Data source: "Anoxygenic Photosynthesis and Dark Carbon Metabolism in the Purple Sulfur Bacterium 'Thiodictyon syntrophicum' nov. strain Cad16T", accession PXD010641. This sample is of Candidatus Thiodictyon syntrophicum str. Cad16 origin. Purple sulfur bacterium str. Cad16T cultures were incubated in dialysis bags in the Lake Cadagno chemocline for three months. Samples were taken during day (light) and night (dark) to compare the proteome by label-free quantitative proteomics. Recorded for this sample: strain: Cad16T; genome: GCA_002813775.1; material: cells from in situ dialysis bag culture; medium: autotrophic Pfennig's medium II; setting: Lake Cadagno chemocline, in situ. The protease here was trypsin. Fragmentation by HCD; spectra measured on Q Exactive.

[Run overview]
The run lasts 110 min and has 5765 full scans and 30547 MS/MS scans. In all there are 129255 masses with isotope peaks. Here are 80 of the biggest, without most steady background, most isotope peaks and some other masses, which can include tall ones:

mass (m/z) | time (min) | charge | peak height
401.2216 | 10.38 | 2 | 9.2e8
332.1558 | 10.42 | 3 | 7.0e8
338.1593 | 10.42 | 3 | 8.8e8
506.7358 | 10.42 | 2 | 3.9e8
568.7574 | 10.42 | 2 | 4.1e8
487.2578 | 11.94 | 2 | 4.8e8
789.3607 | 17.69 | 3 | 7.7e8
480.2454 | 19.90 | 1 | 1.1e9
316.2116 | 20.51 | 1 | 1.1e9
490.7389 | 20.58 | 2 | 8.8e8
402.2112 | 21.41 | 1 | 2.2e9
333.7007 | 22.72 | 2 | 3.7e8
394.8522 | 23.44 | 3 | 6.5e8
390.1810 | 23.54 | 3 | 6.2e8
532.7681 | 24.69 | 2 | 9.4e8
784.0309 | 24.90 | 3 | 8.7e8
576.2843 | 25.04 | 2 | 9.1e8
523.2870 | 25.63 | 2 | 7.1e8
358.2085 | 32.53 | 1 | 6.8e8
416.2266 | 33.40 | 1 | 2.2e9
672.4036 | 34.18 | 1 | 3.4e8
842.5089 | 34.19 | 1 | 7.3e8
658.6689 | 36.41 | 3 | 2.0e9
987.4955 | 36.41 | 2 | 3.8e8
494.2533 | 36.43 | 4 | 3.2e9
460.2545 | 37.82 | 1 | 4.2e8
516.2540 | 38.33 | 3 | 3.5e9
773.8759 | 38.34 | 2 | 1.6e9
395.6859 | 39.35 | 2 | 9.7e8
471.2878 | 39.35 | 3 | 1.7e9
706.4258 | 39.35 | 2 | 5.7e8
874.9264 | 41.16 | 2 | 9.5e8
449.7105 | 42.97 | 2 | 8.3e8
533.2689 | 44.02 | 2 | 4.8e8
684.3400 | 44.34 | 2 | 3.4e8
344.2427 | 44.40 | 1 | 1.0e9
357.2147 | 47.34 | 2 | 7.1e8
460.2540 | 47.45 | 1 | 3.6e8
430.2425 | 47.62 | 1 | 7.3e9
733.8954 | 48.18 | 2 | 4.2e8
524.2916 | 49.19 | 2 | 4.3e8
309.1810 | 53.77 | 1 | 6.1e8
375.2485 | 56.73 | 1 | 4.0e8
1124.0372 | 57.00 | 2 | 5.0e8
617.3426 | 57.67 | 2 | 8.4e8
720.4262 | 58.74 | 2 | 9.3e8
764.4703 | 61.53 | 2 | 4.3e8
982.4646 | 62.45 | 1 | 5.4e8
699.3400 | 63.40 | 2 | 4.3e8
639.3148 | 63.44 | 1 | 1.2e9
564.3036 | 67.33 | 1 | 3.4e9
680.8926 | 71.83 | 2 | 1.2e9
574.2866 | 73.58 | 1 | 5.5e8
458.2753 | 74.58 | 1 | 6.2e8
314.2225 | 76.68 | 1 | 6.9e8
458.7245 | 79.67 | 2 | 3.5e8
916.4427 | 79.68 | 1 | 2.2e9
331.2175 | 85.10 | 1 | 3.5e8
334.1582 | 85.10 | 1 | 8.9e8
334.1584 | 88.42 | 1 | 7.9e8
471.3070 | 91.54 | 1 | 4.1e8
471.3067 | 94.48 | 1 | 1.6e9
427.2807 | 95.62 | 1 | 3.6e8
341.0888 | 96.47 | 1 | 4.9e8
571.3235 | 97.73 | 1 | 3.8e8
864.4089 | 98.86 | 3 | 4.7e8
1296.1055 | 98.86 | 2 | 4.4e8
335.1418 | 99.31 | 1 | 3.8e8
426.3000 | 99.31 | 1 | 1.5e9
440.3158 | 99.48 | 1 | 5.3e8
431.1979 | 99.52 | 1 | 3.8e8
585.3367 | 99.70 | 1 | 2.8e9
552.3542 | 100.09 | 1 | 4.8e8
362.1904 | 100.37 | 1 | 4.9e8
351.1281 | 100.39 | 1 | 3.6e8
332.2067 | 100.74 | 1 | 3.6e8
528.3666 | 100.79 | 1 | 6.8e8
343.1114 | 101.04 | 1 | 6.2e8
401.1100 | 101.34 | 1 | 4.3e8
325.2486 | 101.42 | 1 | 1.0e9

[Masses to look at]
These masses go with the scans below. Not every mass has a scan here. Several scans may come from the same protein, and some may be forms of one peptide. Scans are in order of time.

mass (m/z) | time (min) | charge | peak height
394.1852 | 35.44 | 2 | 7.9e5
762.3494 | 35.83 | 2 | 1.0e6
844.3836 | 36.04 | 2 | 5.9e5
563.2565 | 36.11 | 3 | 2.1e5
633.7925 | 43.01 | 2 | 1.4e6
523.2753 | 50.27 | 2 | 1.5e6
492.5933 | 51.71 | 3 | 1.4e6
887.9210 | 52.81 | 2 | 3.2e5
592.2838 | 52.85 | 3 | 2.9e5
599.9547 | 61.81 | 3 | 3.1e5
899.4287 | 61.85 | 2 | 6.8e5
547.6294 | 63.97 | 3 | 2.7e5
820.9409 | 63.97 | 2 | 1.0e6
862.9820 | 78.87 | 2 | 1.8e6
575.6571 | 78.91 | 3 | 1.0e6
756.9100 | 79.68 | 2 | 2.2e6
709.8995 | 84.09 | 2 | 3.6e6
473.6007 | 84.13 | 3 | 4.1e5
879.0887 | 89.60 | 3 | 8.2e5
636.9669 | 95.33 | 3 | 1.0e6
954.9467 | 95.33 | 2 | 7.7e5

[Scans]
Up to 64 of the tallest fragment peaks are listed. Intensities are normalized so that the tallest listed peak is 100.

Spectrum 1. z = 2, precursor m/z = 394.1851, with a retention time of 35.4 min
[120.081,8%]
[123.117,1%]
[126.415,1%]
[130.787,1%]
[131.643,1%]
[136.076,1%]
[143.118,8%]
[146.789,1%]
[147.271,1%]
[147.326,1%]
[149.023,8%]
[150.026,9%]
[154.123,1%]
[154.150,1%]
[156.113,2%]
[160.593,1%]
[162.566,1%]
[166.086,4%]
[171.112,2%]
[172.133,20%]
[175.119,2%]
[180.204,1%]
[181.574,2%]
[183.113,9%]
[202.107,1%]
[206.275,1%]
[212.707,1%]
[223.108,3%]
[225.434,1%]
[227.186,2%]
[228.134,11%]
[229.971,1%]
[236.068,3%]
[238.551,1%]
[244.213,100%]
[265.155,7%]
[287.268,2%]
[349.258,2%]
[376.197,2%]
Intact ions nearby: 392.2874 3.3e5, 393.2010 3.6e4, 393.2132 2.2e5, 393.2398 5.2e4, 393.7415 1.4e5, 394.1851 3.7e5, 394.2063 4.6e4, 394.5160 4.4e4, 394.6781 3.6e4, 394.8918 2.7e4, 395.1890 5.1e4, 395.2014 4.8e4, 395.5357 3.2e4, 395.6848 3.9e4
Likeliest peptide: unidentified

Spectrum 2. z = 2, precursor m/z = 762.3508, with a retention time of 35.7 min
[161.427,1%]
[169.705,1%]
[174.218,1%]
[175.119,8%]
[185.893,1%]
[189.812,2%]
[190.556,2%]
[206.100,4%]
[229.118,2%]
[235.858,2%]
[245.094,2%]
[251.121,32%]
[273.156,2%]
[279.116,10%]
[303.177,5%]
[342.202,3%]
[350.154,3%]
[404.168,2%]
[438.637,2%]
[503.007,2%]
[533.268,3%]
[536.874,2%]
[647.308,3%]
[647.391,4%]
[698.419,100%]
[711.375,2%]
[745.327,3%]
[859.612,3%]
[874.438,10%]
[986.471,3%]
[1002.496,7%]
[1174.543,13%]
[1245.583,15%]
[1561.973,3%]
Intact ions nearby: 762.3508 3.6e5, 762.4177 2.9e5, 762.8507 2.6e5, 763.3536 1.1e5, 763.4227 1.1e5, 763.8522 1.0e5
Likeliest peptide: MFAGDQINNTEQR (confidence 0.99)
Assigned peaks:
175.119 y1
251.121 a2
279.116 b2
303.177 y2
350.154 b3
533.268 y4
647.308 y5
745.327 b7-18
874.438 y7
1002.496 y8
1174.543 y10
1245.583 y11

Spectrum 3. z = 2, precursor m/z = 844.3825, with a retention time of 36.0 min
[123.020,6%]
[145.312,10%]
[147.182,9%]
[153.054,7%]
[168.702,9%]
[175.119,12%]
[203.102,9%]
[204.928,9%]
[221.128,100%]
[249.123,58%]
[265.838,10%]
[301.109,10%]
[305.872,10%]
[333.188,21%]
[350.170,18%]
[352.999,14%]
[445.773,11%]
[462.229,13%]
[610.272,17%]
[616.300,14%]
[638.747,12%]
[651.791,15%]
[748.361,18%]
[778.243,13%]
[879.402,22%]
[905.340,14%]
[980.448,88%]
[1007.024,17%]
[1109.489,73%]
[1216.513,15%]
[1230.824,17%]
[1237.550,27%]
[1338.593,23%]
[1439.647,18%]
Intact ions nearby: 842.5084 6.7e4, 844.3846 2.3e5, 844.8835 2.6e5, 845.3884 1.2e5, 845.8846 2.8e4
Likeliest peptide: TFTTQETMTNAESAR (confidence 0.99)
Assigned peaks:
175.119 y1
203.102 TT internal
221.128 a2
249.123 b2
333.188 y3
350.170 b3
462.229 y4
610.272 y11-18(2+)
748.361 y7
879.402 y8
980.448 y9
1109.489 y10
1237.550 y11
1338.593 y12
1439.647 y13

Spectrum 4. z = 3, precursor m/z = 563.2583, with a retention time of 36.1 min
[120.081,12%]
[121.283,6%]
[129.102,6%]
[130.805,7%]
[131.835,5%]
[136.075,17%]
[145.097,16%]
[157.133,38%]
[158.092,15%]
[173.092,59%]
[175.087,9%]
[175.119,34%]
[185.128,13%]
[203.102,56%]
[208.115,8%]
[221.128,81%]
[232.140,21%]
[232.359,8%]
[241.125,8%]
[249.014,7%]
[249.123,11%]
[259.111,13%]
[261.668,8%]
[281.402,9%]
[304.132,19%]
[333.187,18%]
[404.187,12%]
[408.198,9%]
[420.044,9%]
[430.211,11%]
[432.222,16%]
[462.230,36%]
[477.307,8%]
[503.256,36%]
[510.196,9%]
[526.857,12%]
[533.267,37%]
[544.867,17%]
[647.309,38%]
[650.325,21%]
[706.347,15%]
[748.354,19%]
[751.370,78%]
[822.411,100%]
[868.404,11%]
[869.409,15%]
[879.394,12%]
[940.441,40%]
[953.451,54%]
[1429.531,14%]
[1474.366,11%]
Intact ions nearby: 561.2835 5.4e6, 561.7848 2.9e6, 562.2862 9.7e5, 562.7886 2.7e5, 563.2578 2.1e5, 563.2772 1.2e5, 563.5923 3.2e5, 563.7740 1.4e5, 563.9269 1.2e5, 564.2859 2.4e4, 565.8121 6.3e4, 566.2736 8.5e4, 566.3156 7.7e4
The same neutral mass as scan 3, at another charge and at about the same time. Recurring here: scan 3's b2, y1, y3, y4, y7 and y8.
Likeliest peptide: TFTTQETMTNAESAR (confidence 0.99)
Assigned peaks:
120.081 immonium F
158.092 y1-17
175.119 y1
221.128 a2
249.123 b2
333.187 y3
462.230 y4
533.267 y5
647.309 y6
748.354 y7
879.394 y8
Further peaks fit a co-eluting peptide: TAMATFAAEGR (2+, m/z 563.27): b2 173.092, y2 232.140, b3 304.132, y4 432.222, y5 503.256, y6 650.325, y7 751.370, y8 822.411, y9 953.451

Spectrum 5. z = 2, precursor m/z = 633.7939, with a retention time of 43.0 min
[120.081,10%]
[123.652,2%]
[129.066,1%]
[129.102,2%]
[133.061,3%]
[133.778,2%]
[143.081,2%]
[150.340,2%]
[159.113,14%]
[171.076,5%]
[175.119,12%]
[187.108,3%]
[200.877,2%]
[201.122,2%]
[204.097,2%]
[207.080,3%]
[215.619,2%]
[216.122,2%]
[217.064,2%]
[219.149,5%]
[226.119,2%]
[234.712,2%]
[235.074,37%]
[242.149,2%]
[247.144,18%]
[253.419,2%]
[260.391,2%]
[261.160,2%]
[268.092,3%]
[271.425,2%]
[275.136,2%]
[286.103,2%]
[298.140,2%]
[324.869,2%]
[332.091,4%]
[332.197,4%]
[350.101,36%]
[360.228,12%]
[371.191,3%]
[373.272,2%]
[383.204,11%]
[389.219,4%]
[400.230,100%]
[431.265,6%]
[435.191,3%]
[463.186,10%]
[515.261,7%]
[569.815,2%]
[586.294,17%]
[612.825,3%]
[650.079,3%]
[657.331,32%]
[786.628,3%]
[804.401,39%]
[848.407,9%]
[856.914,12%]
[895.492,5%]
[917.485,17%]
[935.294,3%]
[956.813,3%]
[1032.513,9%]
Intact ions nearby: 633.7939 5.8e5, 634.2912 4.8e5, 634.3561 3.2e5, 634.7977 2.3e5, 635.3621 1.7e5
Likeliest peptide: M(+15.99)SDLFAADPQR (confidence 0.99)
Assigned peaks:
120.081 immonium F
143.081 AA internal
171.076 b2-64
175.119 y1
207.080 a2
217.064 b2-18
226.119 PQ internal
235.074 b2
261.160 LF internal
286.103 b3-64
332.091 b3-18
332.197 LFA internal
350.101 b3
383.204 y3-17
400.230 y3
435.191 a4
463.186 b4
515.261 y4
586.294 y5
657.331 y6
804.401 y7
917.485 y8
1032.513 y9

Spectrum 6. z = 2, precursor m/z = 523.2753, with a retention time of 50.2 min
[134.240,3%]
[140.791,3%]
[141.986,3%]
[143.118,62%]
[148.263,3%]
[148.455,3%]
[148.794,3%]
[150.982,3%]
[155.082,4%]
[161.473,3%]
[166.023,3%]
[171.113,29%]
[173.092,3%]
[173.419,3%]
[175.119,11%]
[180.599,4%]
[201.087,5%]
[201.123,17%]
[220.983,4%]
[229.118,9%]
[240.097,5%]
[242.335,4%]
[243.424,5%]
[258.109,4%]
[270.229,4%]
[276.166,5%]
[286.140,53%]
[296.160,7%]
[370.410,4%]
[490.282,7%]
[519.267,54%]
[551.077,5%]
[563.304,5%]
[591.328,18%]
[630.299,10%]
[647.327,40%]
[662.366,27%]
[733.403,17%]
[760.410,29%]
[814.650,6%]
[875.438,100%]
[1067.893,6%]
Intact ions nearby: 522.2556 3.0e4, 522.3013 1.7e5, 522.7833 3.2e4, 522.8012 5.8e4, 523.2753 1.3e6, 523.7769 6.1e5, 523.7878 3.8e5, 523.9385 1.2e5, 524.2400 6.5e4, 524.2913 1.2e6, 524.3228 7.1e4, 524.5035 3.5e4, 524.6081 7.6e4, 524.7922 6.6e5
Likeliest peptide: AVDLQGWTR (confidence 0.99)
Assigned peaks:
143.118 a2
171.113 b2
175.119 y1
201.123 DL-28 internal
229.118 DL internal
276.166 y2
286.140 b3
519.267 y4
630.299 y5-17
647.327 y5
760.410 y6
875.438 y7

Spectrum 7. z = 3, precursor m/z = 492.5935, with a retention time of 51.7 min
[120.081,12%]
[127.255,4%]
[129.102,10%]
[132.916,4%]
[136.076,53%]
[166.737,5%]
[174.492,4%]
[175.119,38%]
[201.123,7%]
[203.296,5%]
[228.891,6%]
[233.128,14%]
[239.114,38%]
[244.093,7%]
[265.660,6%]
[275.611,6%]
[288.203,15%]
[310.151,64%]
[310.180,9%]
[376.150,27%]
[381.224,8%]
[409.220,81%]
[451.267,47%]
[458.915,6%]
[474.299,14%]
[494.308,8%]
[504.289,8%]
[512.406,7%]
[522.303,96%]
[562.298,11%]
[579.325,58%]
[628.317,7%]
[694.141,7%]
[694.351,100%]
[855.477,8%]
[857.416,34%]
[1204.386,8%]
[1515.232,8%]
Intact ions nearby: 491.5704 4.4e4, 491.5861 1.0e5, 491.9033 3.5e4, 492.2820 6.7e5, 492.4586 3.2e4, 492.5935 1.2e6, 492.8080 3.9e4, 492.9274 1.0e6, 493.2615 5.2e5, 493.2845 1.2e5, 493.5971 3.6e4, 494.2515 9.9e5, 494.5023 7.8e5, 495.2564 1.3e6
Likeliest peptide: THAVLPYDQYLR (confidence 0.99)
Assigned peaks:
136.076 immonium Y
175.119 y1
239.114 b2
244.093 DQ internal
288.203 y2
310.151 b3
310.180 b6(2+)
376.150 PYD internal
381.224 a4
409.220 b4
451.267 y3
494.308 a5
504.289 b5-18
522.303 b5
562.298 y4-17
579.325 y4
694.351 y5
857.416 y6

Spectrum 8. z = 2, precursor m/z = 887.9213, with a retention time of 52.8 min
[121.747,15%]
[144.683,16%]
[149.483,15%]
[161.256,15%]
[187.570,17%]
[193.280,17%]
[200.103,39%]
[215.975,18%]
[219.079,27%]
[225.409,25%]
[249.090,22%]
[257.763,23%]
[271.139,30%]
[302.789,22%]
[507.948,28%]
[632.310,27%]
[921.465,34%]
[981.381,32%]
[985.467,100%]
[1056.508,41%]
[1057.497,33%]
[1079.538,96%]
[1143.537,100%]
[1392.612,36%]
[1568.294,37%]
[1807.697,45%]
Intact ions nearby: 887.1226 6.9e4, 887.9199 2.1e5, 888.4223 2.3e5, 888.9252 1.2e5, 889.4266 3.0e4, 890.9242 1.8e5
Likeliest peptide: AQAM(+15.99)TLSAGGLM(+15.99)VDYSK (confidence 0.90)
Assigned peaks:
200.103 b2
271.139 b3
632.310 b6
921.465 y9-64
985.467 y9
1056.508 y10
1079.538 y11-64
1143.537 y11

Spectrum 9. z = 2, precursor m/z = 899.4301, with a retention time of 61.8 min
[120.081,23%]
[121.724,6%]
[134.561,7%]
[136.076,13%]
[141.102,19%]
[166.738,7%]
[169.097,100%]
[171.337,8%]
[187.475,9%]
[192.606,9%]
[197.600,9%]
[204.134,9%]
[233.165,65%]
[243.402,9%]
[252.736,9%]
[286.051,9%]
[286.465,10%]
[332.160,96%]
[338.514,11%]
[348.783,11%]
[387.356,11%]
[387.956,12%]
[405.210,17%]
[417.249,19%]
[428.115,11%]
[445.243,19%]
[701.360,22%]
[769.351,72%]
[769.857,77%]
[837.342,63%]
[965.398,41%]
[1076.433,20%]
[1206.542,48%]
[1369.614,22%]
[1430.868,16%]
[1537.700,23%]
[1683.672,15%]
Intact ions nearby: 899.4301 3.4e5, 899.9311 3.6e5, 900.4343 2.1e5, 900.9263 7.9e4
Likeliest peptide: FLPAYLQQGDMESNGK (confidence 0.90)
Assigned peaks:
120.081 immonium F
136.076 immonium Y
141.102 PA-28 internal
169.097 PA internal
204.134 y2
233.165 a2
332.160 PAY internal
405.210 y4
445.243 LPAY internal
701.360 PAYLQQ internal
769.351 y14(2+)
769.857 y14(2+) iso1
837.342 y8
965.398 y9
1076.433 y10-17
1206.542 y11
1369.614 y12
1537.700 y14

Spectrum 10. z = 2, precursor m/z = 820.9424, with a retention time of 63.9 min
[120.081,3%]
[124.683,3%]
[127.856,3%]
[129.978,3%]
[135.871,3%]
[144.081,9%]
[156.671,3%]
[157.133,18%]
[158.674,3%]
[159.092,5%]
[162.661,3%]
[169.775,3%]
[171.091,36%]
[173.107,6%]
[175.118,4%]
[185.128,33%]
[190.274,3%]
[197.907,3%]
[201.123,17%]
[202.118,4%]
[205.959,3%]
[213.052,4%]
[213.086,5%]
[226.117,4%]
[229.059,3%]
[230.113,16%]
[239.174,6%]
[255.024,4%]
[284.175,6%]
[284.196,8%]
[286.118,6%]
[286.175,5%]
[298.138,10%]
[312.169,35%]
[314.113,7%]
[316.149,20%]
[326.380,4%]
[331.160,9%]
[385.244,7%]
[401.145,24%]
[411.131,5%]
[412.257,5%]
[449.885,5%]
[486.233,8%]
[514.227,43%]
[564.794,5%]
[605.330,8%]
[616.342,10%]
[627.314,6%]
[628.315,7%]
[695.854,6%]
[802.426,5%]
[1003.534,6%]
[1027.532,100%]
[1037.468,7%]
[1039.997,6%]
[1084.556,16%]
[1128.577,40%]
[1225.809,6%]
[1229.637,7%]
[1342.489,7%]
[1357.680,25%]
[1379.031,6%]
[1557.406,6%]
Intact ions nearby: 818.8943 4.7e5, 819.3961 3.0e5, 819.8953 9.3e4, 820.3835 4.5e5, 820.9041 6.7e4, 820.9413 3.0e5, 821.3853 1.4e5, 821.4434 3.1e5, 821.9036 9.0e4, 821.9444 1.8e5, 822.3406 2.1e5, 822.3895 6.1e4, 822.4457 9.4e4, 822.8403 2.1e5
Likeliest peptide: ALVTQTPQWQALER (confidence 0.99)
Assigned peaks:
157.133 a2
159.092 immonium W
175.118 y1
185.128 b2
284.196 b3
331.160 TQT internal
385.244 b4
564.794 y9(2+)
616.342 y5
802.426 y6
1027.532 y8
1128.577 y9
1357.680 y11

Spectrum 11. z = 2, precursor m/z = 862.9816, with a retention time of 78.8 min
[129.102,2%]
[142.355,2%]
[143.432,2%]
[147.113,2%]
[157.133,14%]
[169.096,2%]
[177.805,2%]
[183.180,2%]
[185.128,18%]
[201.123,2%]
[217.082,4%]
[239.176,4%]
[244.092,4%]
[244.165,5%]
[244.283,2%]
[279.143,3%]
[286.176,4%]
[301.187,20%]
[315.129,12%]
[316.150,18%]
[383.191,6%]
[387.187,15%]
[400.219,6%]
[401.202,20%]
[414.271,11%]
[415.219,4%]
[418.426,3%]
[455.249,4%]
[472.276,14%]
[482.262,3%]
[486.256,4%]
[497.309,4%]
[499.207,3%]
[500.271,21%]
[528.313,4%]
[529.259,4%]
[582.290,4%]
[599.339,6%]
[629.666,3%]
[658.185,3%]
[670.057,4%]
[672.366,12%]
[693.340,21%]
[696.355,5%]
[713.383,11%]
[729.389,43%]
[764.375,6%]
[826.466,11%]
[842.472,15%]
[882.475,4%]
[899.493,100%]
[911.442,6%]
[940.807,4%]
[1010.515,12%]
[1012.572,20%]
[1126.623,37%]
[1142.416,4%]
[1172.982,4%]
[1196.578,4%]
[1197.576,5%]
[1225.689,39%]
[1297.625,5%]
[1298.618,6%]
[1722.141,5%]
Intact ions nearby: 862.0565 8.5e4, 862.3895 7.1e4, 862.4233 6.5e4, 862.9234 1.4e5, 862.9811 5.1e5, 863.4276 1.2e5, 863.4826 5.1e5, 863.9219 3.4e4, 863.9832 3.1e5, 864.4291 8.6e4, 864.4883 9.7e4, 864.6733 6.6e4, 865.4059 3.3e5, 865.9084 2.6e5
Likeliest peptide: AITDVVNIGIGGSNLGPK (confidence 0.99)
Assigned peaks:
129.102 y1-18
147.113 y1
157.133 a2
185.128 b2
217.082 TD internal
244.165 y2
286.176 b3
301.187 y3
316.150 TDV internal
383.191 b4-18
401.202 b4
414.271 y4
415.219 TDVV internal
472.276 a5
482.262 b5-18
500.271 b5
528.313 y5
599.339 b6
672.366 y7
696.355 b7-17
713.383 b7
729.389 y8
826.466 b8
842.472 y9
882.475 y10-17
899.493 y10
1012.572 y11
1126.623 y12
1225.689 y13
Further peaks fit a co-eluting peptide: AGADITGEVFAPNGFMK (2+, m/z 862.92): b4 315.129, b6 529.259, y6 693.340, y7 764.375, y8 911.442, y9 1010.515, y11 1196.578, y12 1297.625

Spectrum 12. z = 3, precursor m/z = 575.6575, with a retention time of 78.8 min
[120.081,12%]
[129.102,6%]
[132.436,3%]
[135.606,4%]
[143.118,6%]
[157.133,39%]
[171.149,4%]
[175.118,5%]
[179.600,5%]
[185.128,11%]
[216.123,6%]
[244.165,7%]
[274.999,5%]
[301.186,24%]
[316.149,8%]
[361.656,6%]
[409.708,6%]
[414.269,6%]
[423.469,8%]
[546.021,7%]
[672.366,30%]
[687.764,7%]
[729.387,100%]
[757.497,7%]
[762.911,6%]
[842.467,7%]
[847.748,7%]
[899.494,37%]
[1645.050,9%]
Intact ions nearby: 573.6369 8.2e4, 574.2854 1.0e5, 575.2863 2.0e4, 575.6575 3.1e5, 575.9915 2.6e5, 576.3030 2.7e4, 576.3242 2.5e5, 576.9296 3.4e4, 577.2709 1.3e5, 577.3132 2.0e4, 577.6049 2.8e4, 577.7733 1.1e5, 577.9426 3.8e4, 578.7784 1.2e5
The same neutral mass as scan 11, at another charge and at about the same time. Shared peaks include scan 11's b2, y2, y3, y4, y7, y8, y9 and y10.
Likeliest peptide: AITDVVNIGIGGSNLGPK (confidence 0.90)
Assigned peaks:
129.102 y1-18
157.133 a2
185.128 b2
244.165 y2
301.186 y3
316.149 TDV internal
414.269 y4
672.366 y7
729.387 y8
842.467 y9
899.494 y10

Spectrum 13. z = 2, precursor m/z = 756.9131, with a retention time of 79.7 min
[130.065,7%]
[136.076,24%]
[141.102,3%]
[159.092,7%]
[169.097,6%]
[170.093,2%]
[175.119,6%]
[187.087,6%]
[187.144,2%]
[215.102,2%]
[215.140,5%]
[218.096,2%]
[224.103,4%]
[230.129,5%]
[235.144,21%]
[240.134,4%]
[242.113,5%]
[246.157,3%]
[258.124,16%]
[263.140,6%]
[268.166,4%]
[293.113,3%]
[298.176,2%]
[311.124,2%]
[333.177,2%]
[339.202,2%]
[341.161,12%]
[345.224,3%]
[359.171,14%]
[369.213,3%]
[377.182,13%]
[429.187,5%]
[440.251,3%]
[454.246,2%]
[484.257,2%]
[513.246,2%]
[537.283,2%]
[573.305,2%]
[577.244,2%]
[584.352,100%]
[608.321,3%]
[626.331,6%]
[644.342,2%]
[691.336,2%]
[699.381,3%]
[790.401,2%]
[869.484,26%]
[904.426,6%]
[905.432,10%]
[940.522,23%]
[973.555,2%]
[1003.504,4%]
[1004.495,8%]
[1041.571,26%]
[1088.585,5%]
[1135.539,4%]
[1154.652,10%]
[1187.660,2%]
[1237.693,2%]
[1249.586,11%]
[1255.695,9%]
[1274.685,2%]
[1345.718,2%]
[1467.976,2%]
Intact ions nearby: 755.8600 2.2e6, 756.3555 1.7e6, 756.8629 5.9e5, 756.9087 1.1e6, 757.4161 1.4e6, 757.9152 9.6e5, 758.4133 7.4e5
Likeliest peptide: AWTLTALGDPAAVAR (confidence 0.99)
Assigned peaks:
141.102 PA-28 internal
159.092 immonium W
169.097 PA internal
175.119 y1
187.144 TL-28 internal
215.140 TL internal
230.129 a2
240.134 PAA internal
246.157 y2
258.124 b2
339.202 PAAV internal
341.161 b3-18
345.224 y3
359.171 b3
454.246 b4-18
573.305 b5
584.352 y6
626.331 b6-18
644.342 b6
699.381 y7
869.484 y9
940.522 y10
1041.571 y11
1154.652 y12
1237.693 y13-18
1255.695 y13
Further peaks fit a co-eluting peptide: YVNMVDVLEDADK (2+, m/z 755.86): b2 263.140, y3 333.177, b3 377.182, y5 577.244, y8 904.426, b11 1249.586

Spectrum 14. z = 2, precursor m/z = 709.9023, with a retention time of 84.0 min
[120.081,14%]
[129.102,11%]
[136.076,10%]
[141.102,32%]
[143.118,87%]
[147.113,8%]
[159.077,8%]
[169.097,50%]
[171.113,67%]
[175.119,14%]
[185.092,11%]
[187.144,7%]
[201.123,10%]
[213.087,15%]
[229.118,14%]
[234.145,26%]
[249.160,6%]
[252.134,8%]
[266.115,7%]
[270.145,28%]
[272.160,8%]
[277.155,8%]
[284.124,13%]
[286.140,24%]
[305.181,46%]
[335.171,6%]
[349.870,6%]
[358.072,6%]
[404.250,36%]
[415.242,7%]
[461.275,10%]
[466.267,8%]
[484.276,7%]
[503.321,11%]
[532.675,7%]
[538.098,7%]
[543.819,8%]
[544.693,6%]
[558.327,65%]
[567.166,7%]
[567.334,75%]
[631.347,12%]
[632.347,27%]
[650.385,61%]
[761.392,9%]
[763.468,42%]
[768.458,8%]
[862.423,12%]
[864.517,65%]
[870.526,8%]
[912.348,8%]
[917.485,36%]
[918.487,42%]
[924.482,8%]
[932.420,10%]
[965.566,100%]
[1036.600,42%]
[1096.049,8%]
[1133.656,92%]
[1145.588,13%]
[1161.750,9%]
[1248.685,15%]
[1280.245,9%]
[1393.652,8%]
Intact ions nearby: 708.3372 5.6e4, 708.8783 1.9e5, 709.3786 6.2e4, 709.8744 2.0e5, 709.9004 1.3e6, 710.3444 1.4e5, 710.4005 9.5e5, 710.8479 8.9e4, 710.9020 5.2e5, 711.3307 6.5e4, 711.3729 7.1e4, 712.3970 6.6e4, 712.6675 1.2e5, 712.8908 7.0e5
Likeliest peptide: GLDPATTLFVVASK (confidence 0.99)
Assigned peaks:
120.081 immonium F
129.102 y1-18
141.102 PA-28 internal
143.118 a2
147.113 y1
159.077 AS internal
169.097 PA internal
171.113 b2
185.092 DP-28 internal
201.123 LD-28 internal
213.087 DP internal
229.118 LD internal
234.145 y2
252.134 PAT-18 internal
270.145 PAT internal
284.124 DPA internal
286.140 b3
305.181 y3
404.250 y4
461.275 TLFV internal
484.276 PATTL internal
503.321 y5
558.327 y11-18(2+)
567.334 y11(2+)
631.347 PATTLF internal
650.385 y6
763.468 y7
864.517 y8
965.566 y9
1036.600 y10
1133.656 y11
1248.685 y12

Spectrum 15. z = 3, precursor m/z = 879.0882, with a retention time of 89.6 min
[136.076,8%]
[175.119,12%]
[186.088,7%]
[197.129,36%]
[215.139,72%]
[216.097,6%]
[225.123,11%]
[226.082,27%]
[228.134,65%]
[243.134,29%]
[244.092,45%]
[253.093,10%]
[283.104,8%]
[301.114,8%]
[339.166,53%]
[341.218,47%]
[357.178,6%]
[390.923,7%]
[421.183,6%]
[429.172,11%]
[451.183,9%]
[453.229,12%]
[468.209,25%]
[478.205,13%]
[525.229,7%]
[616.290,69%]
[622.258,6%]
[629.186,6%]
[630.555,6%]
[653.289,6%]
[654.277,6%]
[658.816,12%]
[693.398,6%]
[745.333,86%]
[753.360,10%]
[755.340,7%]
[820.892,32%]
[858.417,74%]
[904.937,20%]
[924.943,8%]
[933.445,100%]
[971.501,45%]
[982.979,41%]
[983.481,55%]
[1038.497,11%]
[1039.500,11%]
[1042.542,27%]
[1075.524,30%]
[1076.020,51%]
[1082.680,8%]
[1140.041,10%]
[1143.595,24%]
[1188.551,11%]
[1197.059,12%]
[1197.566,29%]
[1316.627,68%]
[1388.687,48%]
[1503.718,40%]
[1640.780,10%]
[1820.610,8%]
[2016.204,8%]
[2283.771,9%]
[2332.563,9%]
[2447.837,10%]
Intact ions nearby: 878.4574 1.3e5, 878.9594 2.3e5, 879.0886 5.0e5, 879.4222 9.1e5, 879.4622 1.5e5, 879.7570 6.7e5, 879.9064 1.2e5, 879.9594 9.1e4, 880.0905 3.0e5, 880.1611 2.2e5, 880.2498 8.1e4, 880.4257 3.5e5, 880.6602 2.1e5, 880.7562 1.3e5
Likeliest peptide: ELNEGQVGPAHDGSTTALLEYFMR (confidence 0.99)
Assigned peaks:
136.076 immonium Y
175.119 y1
186.088 GQ internal
215.139 a2
216.097 NE-28 internal
225.123 b2-18
226.082 NE-18 internal
228.134 LN internal
243.134 b2
244.092 NE internal
253.093 HD internal
283.104 NEG-18 internal
301.114 NEG internal
339.166 b3-18
357.178 b3
421.183 PAHD internal
429.172 NEGQ internal
453.229 y3
468.209 b4-18
478.205 PAHDG internal
525.229 b5-18
616.290 y4
653.289 b6-18
654.277 b6-17
745.333 y5
820.892 y14(2+)
858.417 y6
904.937 y16(2+)
924.943 y17-17(2+)
933.445 y17(2+)
971.501 y7
982.979 y18(2+)
983.481 y18(2+) iso1
1038.497 y19-17(2+)
1042.542 y8
1075.524 y20(2+)
1076.020 y20(2+) iso1
1140.041 y21(2+)
1143.595 y9
1188.551 y22-17(2+)
1197.059 y22(2+)
1197.566 y22(2+) iso1
1388.687 y12
1503.718 y13
1640.780 y14

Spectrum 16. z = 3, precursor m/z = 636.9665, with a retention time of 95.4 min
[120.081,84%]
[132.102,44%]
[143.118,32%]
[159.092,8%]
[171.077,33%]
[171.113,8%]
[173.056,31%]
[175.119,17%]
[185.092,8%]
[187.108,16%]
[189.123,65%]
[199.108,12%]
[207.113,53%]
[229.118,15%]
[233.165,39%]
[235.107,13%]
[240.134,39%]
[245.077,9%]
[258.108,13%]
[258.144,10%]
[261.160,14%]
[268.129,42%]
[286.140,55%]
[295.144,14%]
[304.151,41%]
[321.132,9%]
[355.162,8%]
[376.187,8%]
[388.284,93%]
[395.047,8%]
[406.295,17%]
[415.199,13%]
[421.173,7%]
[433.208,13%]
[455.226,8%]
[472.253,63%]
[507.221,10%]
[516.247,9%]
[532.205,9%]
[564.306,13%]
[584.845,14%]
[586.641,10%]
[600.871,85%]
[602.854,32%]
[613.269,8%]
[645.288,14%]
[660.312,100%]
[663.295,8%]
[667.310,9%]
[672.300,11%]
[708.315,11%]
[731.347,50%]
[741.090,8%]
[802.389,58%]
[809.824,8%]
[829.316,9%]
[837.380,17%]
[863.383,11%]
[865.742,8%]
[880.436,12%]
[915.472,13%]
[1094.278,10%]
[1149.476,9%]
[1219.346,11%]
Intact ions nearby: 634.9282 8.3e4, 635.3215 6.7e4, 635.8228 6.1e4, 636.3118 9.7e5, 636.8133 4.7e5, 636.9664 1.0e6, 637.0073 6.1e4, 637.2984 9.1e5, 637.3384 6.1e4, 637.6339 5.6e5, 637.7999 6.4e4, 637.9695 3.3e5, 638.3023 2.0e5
Likeliest peptide: SFDEALAEMLAAGMPAER (confidence 0.99)
Assigned peaks:
120.081 immonium F
175.119 y1
207.113 a2
235.107 b2
455.226 y4-17
472.253 y4
532.205 b5-18
645.288 b6-18
660.312 y6
663.295 b6
731.347 y7
802.389 y8
863.383 b8
915.472 y9

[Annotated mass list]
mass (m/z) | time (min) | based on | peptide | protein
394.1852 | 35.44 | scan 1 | unassigned | -
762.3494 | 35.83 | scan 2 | MFAGDQINNTEQR | pgi
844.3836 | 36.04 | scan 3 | TFTTQETMTNAESAR | pgi
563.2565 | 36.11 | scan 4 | TFTTQETMTNAESAR | pgi
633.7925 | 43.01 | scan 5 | M(+15.99)SDLFAADPQR | pgi
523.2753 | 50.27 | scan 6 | AVDLQGWTR | pgi
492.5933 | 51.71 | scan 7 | THAVLPYDQYLR | pgi
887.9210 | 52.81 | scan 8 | AQAM(+15.99)TLSAGGLM(+15.99)VDYSK | pgi
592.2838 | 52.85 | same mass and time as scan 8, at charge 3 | AQAM(+15.99)TLSAGGLM(+15.99)VDYSK | pgi
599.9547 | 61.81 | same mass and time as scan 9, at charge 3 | FLPAYLQQGDMESNGK | pgi
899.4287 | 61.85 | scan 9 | FLPAYLQQGDMESNGK | pgi
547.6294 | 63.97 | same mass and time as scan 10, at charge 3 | ALVTQTPQWQALER | pgi
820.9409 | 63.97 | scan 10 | ALVTQTPQWQALER | pgi
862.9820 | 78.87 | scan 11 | AITDVVNIGIGGSNLGPK | pgi
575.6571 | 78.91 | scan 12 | AITDVVNIGIGGSNLGPK | pgi
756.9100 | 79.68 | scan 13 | AWTLTALGDPAAVAR | pgi
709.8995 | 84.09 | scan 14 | GLDPATTLFVVASK | pgi
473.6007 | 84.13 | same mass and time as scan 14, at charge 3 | GLDPATTLFVVASK | pgi
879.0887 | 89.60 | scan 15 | ELNEGQVGPAHDGSTTALLEYFMR | pgi
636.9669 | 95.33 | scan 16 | SFDEALAEMLAAGMPAER | pgi
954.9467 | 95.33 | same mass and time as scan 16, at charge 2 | SFDEALAEMLAAGMPAER | pgi

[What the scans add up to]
- Scans 2, 3, 4, 5, 6, 7, 8, 9, 10, 11, 12, 13, 14, 15 and 16: 13 peptides of Glucose-6-phosphate isomerase (pgi, A0A2K8U6P2, Candidatus Thiodictyon). These scans cover residues 2-15, 25-52, 69-77, 79-91, 143-160, 193-236, 330-357, 434-451 and 521-544 of its 552 residues.